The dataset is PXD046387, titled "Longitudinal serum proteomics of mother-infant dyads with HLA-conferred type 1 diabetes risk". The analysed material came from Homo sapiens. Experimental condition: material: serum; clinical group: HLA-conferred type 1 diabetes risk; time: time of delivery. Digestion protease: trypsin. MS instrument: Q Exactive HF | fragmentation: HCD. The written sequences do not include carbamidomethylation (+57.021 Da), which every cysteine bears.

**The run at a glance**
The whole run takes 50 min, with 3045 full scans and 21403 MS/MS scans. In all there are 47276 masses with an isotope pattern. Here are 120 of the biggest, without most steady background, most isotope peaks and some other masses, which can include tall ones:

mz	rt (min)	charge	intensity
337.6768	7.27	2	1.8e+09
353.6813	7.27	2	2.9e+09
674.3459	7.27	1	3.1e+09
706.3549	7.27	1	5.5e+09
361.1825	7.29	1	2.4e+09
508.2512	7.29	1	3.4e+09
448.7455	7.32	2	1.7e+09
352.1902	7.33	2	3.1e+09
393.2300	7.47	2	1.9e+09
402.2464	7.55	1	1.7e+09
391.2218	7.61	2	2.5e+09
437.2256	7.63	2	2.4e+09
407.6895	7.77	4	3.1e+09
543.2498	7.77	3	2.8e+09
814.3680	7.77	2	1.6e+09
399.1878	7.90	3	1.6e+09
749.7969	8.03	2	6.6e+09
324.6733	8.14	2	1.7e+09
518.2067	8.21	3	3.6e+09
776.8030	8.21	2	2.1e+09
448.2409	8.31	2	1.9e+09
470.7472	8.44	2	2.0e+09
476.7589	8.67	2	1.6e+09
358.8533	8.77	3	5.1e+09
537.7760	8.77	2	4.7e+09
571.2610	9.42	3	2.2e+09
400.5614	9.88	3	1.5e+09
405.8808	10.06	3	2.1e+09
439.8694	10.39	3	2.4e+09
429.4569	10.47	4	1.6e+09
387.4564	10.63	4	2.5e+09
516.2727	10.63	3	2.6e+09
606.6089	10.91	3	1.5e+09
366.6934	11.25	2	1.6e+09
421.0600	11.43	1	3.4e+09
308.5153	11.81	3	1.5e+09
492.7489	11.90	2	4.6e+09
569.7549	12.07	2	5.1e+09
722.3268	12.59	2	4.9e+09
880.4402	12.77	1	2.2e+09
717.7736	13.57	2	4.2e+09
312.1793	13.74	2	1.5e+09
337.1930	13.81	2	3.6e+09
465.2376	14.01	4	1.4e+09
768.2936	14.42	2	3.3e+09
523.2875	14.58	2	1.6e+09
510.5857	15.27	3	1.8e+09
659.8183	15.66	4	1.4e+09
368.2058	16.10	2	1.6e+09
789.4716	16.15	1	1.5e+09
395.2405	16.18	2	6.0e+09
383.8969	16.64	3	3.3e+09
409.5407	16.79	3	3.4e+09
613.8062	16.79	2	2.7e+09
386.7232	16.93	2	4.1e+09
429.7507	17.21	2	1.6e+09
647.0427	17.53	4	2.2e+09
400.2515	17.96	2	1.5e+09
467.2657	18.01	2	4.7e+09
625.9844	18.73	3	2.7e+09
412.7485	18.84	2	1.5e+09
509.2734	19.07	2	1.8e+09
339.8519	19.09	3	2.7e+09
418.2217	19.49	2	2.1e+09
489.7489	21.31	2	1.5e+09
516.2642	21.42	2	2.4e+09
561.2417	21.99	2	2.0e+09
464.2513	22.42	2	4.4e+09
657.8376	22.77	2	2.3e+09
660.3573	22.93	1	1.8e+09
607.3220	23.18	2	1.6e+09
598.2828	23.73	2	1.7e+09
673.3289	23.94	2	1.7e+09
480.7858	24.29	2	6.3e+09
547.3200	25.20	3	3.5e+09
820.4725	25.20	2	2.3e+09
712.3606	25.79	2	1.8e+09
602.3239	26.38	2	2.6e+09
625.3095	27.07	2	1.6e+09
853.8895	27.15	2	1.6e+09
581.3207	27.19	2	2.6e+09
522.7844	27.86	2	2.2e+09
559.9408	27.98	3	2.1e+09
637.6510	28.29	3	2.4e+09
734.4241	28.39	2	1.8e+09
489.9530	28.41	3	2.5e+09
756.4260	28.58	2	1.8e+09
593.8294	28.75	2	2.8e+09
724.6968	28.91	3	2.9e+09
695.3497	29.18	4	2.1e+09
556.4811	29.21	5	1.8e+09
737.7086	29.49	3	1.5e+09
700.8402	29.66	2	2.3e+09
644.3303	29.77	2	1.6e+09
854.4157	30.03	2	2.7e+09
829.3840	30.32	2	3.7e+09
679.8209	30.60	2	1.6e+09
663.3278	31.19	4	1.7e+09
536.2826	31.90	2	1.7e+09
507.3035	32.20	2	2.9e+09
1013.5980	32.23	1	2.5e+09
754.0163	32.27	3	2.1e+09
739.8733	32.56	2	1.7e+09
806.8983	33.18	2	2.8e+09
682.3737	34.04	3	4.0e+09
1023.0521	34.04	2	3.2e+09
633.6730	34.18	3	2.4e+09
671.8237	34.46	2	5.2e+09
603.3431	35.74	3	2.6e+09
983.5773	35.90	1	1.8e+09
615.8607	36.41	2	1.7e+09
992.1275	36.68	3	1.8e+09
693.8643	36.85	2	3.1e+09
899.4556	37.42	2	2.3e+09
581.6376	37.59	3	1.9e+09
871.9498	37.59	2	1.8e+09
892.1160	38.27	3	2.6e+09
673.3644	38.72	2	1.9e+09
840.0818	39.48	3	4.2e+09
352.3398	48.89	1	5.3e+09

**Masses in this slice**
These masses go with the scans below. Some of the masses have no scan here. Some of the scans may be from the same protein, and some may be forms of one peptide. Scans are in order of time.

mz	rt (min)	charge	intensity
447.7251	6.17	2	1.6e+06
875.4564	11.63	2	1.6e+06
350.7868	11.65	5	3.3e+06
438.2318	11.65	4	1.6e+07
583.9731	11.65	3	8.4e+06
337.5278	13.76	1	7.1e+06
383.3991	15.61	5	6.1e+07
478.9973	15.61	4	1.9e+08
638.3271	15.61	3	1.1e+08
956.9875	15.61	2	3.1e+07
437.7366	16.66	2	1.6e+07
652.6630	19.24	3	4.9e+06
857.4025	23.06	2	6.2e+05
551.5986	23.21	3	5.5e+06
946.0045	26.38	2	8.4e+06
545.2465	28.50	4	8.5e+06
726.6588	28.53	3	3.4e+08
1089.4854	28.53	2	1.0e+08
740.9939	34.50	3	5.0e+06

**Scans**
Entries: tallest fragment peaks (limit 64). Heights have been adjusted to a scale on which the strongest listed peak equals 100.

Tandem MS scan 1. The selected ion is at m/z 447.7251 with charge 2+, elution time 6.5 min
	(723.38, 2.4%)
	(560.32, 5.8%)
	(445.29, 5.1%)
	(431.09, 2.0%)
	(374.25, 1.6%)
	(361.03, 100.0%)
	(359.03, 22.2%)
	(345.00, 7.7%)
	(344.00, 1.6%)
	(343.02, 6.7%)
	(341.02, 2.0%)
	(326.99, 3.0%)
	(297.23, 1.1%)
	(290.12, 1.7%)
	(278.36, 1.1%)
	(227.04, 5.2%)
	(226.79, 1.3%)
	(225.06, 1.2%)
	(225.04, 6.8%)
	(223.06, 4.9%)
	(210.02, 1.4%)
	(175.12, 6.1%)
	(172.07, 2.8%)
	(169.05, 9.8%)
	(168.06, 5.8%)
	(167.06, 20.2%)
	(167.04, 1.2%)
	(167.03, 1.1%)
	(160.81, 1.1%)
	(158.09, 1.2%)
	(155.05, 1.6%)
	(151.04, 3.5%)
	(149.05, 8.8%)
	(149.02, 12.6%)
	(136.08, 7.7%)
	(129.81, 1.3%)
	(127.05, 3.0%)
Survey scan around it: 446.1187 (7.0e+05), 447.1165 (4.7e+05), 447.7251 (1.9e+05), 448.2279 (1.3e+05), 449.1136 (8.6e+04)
Annotated peaks: 136.08 is immonium Y, 155.05 is b2-NH3, 158.09 is y1-NH3, 172.07 is b2, 175.12 is y1, 374.25 is y3, 445.29 is y4, 560.32 is y5, 723.38 is y6
Possible identities:
- GNYDAAKR - 0.90
From: Serum amyloid A-1 protein (SAA1, P0DJI8) (or a close relative)

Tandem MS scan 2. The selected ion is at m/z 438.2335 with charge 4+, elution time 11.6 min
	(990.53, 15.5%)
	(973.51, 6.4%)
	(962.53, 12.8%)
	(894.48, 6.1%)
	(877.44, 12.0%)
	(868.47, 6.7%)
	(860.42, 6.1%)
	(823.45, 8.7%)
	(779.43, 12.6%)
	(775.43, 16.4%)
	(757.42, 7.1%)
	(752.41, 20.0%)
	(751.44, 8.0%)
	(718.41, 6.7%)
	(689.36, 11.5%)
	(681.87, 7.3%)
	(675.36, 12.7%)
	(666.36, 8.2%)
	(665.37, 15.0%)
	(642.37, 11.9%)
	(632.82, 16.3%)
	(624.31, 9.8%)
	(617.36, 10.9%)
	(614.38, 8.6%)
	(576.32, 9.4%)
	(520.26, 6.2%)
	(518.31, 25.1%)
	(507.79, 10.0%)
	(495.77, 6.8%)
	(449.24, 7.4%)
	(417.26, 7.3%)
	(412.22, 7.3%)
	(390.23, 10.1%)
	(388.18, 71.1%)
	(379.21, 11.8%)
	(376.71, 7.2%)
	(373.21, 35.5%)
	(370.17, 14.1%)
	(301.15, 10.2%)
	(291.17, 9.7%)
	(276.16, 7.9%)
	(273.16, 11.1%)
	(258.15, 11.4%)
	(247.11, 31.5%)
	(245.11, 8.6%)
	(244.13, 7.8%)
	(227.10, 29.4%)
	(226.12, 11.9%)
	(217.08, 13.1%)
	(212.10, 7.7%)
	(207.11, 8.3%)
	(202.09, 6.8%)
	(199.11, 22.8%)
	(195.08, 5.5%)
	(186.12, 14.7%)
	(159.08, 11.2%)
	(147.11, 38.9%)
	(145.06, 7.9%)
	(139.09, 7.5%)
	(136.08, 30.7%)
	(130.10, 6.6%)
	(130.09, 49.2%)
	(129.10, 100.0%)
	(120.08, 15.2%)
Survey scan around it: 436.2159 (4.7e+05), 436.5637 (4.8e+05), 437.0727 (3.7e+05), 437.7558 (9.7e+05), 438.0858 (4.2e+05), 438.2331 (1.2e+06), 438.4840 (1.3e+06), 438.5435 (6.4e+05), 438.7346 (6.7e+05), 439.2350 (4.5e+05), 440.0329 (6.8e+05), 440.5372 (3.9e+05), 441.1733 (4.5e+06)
Annotated peaks: 120.08 is immonium F, 129.10 is y1-H2O, 130.09 is y1-NH3, 130.10 is y1-H2O 13C, 145.06 is b2, 147.11 is y1, 226.12 is int PAG, 258.15 is y2-H2O, 273.16 is b3, 276.16 is y2, 301.15 is int GKD, 370.17 is b4-H2O, 373.21 is y3, 388.18 is b4, 507.79 is y9++, 520.26 is b9++, 576.32 is y10++, 624.31 is b12-NH3++, 632.82 is b12++, 681.87 is y12++, 689.36 is b13++
Possible identities:
- SGKDPNHFRPAGLPEK - 0.90
From: Serum amyloid A-1 protein (SAA1, P0DJI8)

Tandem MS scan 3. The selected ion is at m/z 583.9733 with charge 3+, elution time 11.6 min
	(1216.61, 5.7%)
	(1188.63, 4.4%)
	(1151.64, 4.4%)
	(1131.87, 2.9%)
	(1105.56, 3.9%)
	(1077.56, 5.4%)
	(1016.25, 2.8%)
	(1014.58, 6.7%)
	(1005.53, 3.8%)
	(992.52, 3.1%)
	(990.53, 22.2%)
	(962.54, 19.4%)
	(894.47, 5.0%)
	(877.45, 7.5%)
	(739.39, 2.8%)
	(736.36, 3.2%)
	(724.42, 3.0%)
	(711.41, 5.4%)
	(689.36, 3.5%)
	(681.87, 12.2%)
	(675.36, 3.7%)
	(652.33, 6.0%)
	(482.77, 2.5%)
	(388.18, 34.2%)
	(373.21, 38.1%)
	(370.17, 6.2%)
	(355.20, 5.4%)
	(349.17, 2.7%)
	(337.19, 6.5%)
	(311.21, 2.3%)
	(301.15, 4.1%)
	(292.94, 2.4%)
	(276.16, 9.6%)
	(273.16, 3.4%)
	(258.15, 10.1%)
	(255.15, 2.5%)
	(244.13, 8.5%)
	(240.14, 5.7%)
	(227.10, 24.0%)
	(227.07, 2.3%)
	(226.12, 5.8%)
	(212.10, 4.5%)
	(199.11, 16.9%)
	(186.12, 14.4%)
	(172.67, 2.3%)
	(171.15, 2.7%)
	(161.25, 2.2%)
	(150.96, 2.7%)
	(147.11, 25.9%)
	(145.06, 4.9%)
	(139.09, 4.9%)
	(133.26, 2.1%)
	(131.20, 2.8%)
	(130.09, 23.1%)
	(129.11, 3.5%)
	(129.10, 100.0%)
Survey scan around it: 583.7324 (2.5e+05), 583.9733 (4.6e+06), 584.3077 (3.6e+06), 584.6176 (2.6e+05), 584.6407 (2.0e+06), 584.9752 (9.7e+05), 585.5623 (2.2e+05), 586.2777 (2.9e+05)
The same neutral mass as scan 2, in a different charge state and at about the same time. Recurring here: that scan's b2, b3, b4, b13++, y1, y2, y3 and y12++.
Annotated peaks: 129.10 is y1-H2O, 129.11 is immonium R, 130.09 is y1-NH3, 145.06 is b2, 147.11 is y1, 226.12 is int PAG, 255.15 is b3-H2O, 258.15 is y2-H2O, 273.16 is b3, 276.16 is y2, 301.15 is int GKD, 349.17 is int PNH, 355.20 is y3-H2O, 370.17 is b4-H2O, 373.21 is y3, 388.18 is b4, 681.87 is y12++, 689.36 is b13++, 711.41 is y7, 739.39 is y13++, 1014.58 is y9, 1151.64 is y10
Possible identities:
- SGKDPNHFRPAGLPEK - 0.99
From: Serum amyloid A-1 protein (SAA1, P0DJI8)

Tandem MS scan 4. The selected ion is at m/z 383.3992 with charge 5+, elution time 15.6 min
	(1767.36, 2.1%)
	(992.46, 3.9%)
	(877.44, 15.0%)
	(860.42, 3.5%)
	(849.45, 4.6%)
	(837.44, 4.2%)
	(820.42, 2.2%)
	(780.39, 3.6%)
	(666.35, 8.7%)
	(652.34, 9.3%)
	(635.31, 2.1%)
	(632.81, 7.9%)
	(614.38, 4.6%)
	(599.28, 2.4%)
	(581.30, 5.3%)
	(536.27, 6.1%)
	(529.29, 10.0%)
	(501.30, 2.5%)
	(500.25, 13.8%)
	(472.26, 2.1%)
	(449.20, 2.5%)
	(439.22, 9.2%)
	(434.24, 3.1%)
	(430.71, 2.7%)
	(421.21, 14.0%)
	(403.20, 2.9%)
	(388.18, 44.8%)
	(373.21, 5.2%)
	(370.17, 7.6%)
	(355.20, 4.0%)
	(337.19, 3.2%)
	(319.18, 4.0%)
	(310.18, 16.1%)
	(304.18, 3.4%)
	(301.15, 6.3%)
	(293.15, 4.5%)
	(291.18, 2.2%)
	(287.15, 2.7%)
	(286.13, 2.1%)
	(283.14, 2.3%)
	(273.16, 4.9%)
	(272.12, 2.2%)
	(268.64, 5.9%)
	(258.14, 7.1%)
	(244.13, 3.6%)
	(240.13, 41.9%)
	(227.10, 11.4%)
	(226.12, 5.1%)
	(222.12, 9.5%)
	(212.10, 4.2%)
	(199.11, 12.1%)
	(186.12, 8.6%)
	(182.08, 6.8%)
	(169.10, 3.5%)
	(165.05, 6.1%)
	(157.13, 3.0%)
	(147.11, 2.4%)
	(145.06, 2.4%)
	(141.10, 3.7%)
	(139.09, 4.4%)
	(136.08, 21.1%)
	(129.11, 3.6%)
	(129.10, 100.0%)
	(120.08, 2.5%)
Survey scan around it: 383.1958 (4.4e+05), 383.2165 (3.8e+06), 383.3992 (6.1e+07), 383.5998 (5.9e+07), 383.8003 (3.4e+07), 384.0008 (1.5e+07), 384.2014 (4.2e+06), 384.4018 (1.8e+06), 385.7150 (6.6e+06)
Relative to scan 2, the neutral mass is about 163.05 Da heavier. Shared peaks include that scan's b2, b3, b4 and b12++. Moved by the same mass: that scan's y1 to 310.18 (y2 here), y2 to 439.22 (y3 here), y3 to 536.27 (y4 here).
Annotated peaks: 120.08 is immonium F, 129.11 is immonium R, 136.08 is immonium Y, 145.06 is b2, 182.08 is y1, 226.12 is int PAG, 268.64 is y4++, 273.16 is b3, 293.15 is y2-NH3, 301.15 is int GKD, 310.18 is y2, 337.19 is int PEK-H2O, 355.20 is int PEK, 370.17 is b4-H2O, 388.18 is b4, 403.20 is b11+++, 421.21 is y3-H2O, 439.22 is y3, 536.27 is y4, 599.28 is b6, 632.81 is b12++
Possible identities:
- SGKDPNHFRPAGLPEKY - 0.99
From: Serum amyloid A-1 protein (SAA1, P0DJI8)

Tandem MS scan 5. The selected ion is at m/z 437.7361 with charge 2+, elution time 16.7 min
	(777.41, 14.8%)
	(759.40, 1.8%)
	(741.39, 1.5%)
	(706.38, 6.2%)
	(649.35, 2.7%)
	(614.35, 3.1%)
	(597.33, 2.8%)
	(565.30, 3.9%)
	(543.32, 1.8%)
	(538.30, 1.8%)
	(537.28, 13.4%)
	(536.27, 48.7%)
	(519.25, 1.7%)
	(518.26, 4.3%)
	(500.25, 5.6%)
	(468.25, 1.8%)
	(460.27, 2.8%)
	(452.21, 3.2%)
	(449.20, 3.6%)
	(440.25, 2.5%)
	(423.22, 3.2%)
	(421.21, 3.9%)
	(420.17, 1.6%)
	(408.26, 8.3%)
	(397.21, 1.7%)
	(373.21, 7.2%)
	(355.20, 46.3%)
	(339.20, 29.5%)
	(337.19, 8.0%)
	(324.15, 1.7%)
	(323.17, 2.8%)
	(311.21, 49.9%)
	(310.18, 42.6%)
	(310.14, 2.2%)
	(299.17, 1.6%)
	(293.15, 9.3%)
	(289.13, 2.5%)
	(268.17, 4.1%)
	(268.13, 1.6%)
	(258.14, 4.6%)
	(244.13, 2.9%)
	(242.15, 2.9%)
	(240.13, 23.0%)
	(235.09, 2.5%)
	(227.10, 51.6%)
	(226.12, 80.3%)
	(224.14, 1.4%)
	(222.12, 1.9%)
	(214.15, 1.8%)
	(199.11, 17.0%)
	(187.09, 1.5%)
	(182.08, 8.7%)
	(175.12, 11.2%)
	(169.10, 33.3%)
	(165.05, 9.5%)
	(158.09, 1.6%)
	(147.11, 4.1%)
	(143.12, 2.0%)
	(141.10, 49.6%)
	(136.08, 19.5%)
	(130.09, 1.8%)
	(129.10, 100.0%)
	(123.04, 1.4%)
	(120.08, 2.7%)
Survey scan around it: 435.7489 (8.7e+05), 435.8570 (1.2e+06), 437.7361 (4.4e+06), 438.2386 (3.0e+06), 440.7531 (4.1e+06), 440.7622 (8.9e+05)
Relative to scan 4, this peptide measures about 1038.50 Da lighter. Shared peaks include that scan's y1, y2 and y4.
Annotated peaks: 136.08 is immonium Y, 141.10 is a2, 169.10 is b2, 182.08 is y1, 199.11 is int PE-CO, 226.12 is b3, 227.10 is int PE, 240.13 is int EK-H2O, 242.15 is int AGL, 258.14 is int EK, 268.17 is int GLP, 293.15 is y2-NH3, 310.18 is y2, 311.21 is a4, 337.19 is int PEK-H2O, 339.20 is b4, 355.20 is int PEK, 397.21 is int GLPE, 421.21 is y3-H2O, 518.26 is y4-H2O, 536.27 is y4, 565.30 is b6, 649.35 is y5, 706.38 is y6, 759.40 is y7-H2O, 777.41 is y7
Possible identities:
- PAGLPEKY - 0.99
From: Serum amyloid A-1 protein (SAA1, P0DJI8) (or a close relative)

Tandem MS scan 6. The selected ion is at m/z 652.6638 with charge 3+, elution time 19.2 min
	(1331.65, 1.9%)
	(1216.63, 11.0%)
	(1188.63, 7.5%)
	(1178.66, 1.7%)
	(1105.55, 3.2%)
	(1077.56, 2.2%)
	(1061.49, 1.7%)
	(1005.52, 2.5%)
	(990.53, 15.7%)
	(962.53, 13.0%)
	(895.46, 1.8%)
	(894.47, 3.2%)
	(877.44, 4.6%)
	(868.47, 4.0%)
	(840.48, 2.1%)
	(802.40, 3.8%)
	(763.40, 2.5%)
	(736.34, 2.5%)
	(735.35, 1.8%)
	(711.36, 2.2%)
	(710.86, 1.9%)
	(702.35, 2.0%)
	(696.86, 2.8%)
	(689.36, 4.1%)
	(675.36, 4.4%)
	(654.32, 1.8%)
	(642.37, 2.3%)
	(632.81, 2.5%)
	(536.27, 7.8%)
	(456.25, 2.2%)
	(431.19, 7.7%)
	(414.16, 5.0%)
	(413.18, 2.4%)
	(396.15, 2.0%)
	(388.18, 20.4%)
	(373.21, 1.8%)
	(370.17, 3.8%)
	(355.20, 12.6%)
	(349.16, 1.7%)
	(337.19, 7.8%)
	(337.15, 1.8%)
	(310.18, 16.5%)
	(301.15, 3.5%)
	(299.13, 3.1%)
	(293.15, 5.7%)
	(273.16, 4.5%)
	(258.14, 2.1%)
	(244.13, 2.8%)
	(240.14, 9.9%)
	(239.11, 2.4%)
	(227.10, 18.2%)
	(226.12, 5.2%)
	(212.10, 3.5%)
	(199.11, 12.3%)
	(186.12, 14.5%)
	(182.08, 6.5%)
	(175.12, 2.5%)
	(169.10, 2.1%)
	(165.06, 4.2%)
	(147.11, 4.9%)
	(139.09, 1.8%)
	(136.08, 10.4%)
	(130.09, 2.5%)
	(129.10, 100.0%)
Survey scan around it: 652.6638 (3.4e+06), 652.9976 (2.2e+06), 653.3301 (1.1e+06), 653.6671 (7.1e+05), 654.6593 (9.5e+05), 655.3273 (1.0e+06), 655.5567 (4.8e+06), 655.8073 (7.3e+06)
Annotated peaks: 136.08 is immonium Y, 182.08 is y1, 293.15 is y2-NH3, 299.13 is b3-NH3, 310.18 is y2, 413.18 is b4-H2O, 414.16 is b4-NH3, 431.19 is b4, 536.27 is y4, 654.32 is b12++, 702.35 is b13-NH3++, 710.86 is b13++, 711.36 is b13++ 13C, 763.40 is y13++
Possible identities:
- (+43.01)-SGKDPNHFRPAGLPEKY - 0.35
From: Serum amyloid A-1 protein (SAA1, P0DJI8), if the peptide is right

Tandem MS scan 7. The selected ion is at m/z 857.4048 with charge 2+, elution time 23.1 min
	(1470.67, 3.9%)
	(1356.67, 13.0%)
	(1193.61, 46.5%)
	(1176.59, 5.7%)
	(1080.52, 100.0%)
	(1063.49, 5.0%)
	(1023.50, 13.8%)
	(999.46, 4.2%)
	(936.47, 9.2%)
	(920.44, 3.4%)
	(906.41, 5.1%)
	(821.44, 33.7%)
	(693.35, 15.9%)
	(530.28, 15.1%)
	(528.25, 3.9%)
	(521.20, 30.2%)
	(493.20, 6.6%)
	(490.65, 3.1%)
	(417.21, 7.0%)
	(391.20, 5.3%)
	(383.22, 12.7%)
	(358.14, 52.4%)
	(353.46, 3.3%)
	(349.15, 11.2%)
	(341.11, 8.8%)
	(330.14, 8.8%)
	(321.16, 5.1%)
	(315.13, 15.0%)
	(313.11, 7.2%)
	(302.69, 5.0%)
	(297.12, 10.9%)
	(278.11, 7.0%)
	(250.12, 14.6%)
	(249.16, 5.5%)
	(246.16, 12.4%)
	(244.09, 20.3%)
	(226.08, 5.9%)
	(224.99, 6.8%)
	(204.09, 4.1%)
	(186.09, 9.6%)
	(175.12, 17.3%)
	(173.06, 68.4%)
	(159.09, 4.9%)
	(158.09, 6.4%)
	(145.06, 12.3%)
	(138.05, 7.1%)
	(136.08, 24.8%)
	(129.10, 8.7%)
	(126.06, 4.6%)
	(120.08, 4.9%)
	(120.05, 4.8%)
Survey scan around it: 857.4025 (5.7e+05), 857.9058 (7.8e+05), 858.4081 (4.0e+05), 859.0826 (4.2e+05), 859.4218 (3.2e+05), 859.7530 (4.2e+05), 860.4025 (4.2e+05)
Annotated peaks: 120.08 is immonium F, 136.08 is immonium Y, 145.06 is a1, 158.09 is y1-NH3, 173.06 is b1, 175.12 is y1, 186.09 is int AN, 226.08 is b2-H2O, 244.09 is b2, 246.16 is y2, 250.12 is int NY-CO, 278.11 is int NY, 330.14 is a3, 341.11 is b3-NH3, 349.15 is int ANY, 358.14 is b3, 383.22 is y3, 391.20 is int NYI, 493.20 is a4, 521.20 is b4, 530.28 is y4, 693.35 is y5, 821.44 is y6, 936.47 is y7, 1023.50 is y8, 1063.49 is y9-NH3, 1080.52 is y9, 1193.61 is y10, 1356.67 is y11
Possible identities:
- (+43.01)-EANYIGSDKYFHAR - 0.90
From: Serum amyloid A-1 protein (SAA1, P0DJI8) (or a close relative)

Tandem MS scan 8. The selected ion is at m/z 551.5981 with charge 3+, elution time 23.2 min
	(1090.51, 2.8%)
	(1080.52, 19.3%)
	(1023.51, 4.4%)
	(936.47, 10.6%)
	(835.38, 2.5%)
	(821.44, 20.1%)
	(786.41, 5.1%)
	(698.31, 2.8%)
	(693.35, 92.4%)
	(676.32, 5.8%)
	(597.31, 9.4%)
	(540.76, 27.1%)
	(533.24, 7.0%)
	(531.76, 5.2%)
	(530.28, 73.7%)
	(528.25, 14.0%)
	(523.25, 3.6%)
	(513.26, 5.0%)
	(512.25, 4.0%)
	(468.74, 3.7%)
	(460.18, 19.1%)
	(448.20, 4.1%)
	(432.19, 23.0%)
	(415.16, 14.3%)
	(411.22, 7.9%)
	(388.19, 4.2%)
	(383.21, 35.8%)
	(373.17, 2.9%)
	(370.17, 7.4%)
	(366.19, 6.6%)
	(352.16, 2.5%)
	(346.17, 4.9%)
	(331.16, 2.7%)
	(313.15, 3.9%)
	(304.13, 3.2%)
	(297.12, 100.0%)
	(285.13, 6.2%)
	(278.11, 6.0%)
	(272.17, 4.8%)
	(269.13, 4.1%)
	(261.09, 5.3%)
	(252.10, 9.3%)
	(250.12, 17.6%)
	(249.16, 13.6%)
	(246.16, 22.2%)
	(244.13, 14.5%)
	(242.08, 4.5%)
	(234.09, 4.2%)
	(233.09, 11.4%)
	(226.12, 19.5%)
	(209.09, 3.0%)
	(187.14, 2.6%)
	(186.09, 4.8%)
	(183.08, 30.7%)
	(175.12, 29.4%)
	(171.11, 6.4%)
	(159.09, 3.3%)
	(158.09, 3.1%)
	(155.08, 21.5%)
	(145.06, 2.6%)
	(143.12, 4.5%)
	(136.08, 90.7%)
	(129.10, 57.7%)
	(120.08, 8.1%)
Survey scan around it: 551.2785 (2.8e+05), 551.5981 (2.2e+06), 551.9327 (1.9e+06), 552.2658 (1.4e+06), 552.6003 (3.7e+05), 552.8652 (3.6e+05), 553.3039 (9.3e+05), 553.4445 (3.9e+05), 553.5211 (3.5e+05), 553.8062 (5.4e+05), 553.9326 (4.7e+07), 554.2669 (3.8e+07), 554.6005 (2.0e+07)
Relative to scan 7, this peptide measures about 61.02 Da lighter. Recurring here: scan 7's y2, y3, y4, y5, y6, y7, y8 and y9. Shifted by that mass: that scan's b2 to 183.08, b3 to 297.12, b4 to 460.18.
Annotated peaks: 120.08 is immonium F, 136.08 is immonium Y, 143.12 is int IG-CO, 145.06 is int GS, 155.08 is a2, 158.09 is y1-NH3, 171.11 is int IG, 175.12 is y1, 183.08 is b2, 186.09 is int AN, 244.13 is int DK, 246.16 is y2, 250.12 is int NY-CO, 269.13 is a3, 278.11 is int NY, 285.13 is int FH, 297.12 is b3, 313.15 is int SDK-H2O, 331.16 is int SDK, 366.19 is y3-NH3, 373.17 is int IGSD, 383.21 is y3, 388.19 is int GSDK, 411.22 is y6++, 432.19 is a4, 448.20 is int YFH, 460.18 is b4, 468.74 is y7++, 512.25 is y8++, 513.26 is y4-NH3, 530.28 is y4, 531.76 is y9-H2O++, 540.76 is y9++, 597.31 is y10++, 676.32 is y5-NH3, 693.35 is y5, 821.44 is y6, 936.47 is y7, 1023.51 is y8, 1080.52 is y9
Possible identities:
- (-18.01)-EANYIGSDKYFHAR - 0.75
From: Serum amyloid A-1 protein (SAA1, P0DJI8) (or a close relative), if the peptide is right

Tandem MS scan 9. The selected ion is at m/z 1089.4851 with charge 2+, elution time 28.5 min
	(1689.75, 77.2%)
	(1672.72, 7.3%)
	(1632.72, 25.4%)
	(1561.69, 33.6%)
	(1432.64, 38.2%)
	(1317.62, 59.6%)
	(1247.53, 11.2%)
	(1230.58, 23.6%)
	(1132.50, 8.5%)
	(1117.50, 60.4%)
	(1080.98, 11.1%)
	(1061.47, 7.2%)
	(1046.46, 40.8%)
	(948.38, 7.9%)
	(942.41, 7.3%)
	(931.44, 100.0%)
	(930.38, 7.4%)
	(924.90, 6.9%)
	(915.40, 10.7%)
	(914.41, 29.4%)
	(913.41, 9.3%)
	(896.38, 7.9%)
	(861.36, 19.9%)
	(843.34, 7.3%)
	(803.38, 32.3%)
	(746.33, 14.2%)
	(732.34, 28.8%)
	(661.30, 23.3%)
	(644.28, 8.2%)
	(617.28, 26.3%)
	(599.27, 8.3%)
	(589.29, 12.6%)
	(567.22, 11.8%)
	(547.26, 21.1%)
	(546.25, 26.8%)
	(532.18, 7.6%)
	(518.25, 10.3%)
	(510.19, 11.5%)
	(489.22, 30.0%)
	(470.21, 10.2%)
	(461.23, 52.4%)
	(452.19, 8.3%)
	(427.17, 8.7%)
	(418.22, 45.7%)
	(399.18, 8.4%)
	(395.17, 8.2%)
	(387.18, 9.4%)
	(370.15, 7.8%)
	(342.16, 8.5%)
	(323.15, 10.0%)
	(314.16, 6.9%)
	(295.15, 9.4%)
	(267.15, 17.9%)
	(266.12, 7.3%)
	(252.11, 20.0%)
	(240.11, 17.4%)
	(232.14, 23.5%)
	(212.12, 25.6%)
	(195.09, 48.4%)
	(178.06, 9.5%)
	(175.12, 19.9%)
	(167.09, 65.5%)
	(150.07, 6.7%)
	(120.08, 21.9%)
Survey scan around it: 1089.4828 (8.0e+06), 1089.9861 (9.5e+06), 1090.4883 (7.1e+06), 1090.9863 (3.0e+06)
Annotated peaks: 120.08 is immonium F, 167.09 is int GH-CO, 175.12 is y1, 195.09 is int GH, 232.14 is y2, 252.11 is int GHG, 266.12 is int HGA, 267.15 is a2, 295.15 is b2, 323.15 is int GHGA, 342.16 is int FGH, 395.17 is int HGAE, 399.18 is int FGHG, 418.22 is y3, 461.23 is a4, 489.22 is b4, 518.25 is a5, 546.25 is b5, 547.26 is y4, 589.29 is a6, 599.27 is b6-H2O, 617.28 is b6, 644.28 is y5-NH3, 661.30 is y5, 732.34 is y6, 746.33 is b7, 803.38 is y7, 843.34 is b8-H2O, 861.36 is b8, 914.41 is y8-NH3, 930.38 is b9-H2O, 931.44 is y8, 942.41 is y18++, 948.38 is b9, 1046.46 is y9, 1061.47 is b10, 1080.98 is precursor-NH3++, 1117.50 is y10, 1132.50 is b11, 1230.58 is y11, 1247.53 is b12, 1317.62 is y12, 1432.64 is y13, 1561.69 is y14, 1632.72 is y15, 1672.72 is y16-NH3, 1689.75 is y16
Possible identities:
- FFGHGAEDSLADQAANEWGR - 0.99
From: Serum amyloid A-1 protein (SAA1, P0DJI8)

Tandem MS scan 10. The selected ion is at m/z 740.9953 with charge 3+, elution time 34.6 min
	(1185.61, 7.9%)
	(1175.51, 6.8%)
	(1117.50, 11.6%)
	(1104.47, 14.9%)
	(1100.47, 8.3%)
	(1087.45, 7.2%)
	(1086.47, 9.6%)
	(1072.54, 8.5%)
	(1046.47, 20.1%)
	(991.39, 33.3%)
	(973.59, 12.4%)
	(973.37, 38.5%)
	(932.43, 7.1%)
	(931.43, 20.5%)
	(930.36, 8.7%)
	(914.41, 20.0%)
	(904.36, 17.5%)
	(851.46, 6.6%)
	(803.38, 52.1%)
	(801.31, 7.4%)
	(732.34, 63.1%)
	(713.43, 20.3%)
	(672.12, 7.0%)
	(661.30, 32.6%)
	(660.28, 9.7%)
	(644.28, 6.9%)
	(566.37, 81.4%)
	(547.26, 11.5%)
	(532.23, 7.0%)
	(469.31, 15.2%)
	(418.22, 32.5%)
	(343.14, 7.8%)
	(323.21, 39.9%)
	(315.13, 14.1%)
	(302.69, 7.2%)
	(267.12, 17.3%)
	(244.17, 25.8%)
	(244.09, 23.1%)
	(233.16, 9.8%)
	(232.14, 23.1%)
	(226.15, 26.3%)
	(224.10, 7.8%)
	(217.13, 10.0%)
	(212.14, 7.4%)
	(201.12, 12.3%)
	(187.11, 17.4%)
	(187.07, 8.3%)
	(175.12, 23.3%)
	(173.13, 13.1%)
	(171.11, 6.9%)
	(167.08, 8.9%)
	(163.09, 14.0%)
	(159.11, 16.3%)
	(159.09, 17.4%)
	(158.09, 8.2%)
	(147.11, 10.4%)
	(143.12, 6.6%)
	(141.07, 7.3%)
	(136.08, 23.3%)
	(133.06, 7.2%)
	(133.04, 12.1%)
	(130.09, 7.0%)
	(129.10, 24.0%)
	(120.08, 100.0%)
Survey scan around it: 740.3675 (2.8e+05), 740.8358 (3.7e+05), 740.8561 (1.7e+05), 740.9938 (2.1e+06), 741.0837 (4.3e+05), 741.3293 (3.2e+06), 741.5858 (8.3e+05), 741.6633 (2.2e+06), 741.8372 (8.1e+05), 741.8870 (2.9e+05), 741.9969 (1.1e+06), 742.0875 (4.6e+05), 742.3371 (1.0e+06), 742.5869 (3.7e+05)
Compared with scan 9, the neutral mass is about 43.01 Da heavier. Shared peaks include scan 9's y3, y4, y5, y6, y7, y8, y9 and y10. Moved by the same mass: that scan's b4 to 532.23, b6 to 660.28, b8 to 904.36, b9 to 991.39, b10 to 1104.47.
Annotated peaks: 120.08 is immonium F, 158.09 is y1-NH3, 159.09 is immonium W, 163.09 is a1, 173.13 is int SL-CO, 175.12 is y1, 187.07 is int AD, 201.12 is int SL, 232.14 is y2, 244.09 is int DQ, 315.13 is int ADQ, 418.22 is y3, 532.23 is b4, 547.26 is y4, 644.28 is y5-NH3, 660.28 is b6, 661.30 is y5, 732.34 is y6, 803.38 is y7, 904.36 is b8, 914.41 is y8-NH3, 931.43 is y8, 973.37 is b9-H2O, 991.39 is b9, 1046.47 is y9, 1086.47 is b10-H2O, 1100.47 is y10-NH3, 1104.47 is b10, 1117.50 is y10, 1175.51 is b11
Possible identities:
- (+43.01)-FFGHGAEDSLADQAANEWGR - 0.75
From: Serum amyloid A-1 protein (SAA1, P0DJI8), if the peptide is right

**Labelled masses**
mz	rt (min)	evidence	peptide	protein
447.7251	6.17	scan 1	GNYDAAKR	SAA1 (or a close relative)
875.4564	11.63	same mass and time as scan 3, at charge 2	SGKDPNHFRPAGLPEK	SAA1
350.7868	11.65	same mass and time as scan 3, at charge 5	SGKDPNHFRPAGLPEK	SAA1
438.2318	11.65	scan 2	SGKDPNHFRPAGLPEK	SAA1
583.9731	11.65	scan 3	SGKDPNHFRPAGLPEK	SAA1
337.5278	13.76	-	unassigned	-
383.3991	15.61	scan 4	SGKDPNHFRPAGLPEKY	SAA1
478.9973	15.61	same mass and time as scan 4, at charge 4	SGKDPNHFRPAGLPEKY	SAA1
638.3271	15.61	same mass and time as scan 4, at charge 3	SGKDPNHFRPAGLPEKY	SAA1
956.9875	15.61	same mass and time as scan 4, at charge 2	SGKDPNHFRPAGLPEKY	SAA1
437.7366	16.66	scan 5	PAGLPEKY	SAA1 (or a close relative)
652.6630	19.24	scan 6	(+43.01)-SGKDPNHFRPAGLPEKY (only a guess)	SAA1, if the peptide is right
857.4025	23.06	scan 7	(+43.01)-EANYIGSDKYFHAR	SAA1 (or a close relative)
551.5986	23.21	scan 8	(-18.01)-EANYIGSDKYFHAR (uncertain)	SAA1 (or a close relative), if the peptide is right
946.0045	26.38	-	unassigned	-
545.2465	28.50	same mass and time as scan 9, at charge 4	FFGHGAEDSLADQAANEWGR	SAA1
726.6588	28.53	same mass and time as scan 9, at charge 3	FFGHGAEDSLADQAANEWGR	SAA1
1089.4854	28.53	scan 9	FFGHGAEDSLADQAANEWGR	SAA1
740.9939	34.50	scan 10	(+43.01)-FFGHGAEDSLADQAANEWGR (uncertain)	SAA1, if the peptide is right

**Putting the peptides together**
- Scans 1, 2, 3, 4, 5, 7 and 9: 6 peptides of Serum amyloid A-1 protein (SAA1, P0DJI8). These scans cover residues 44-65 and 86-122 of its 122 residues. 3 of the peptides could also come from a close relative. Scans 6, 8 and 10 may belong here too.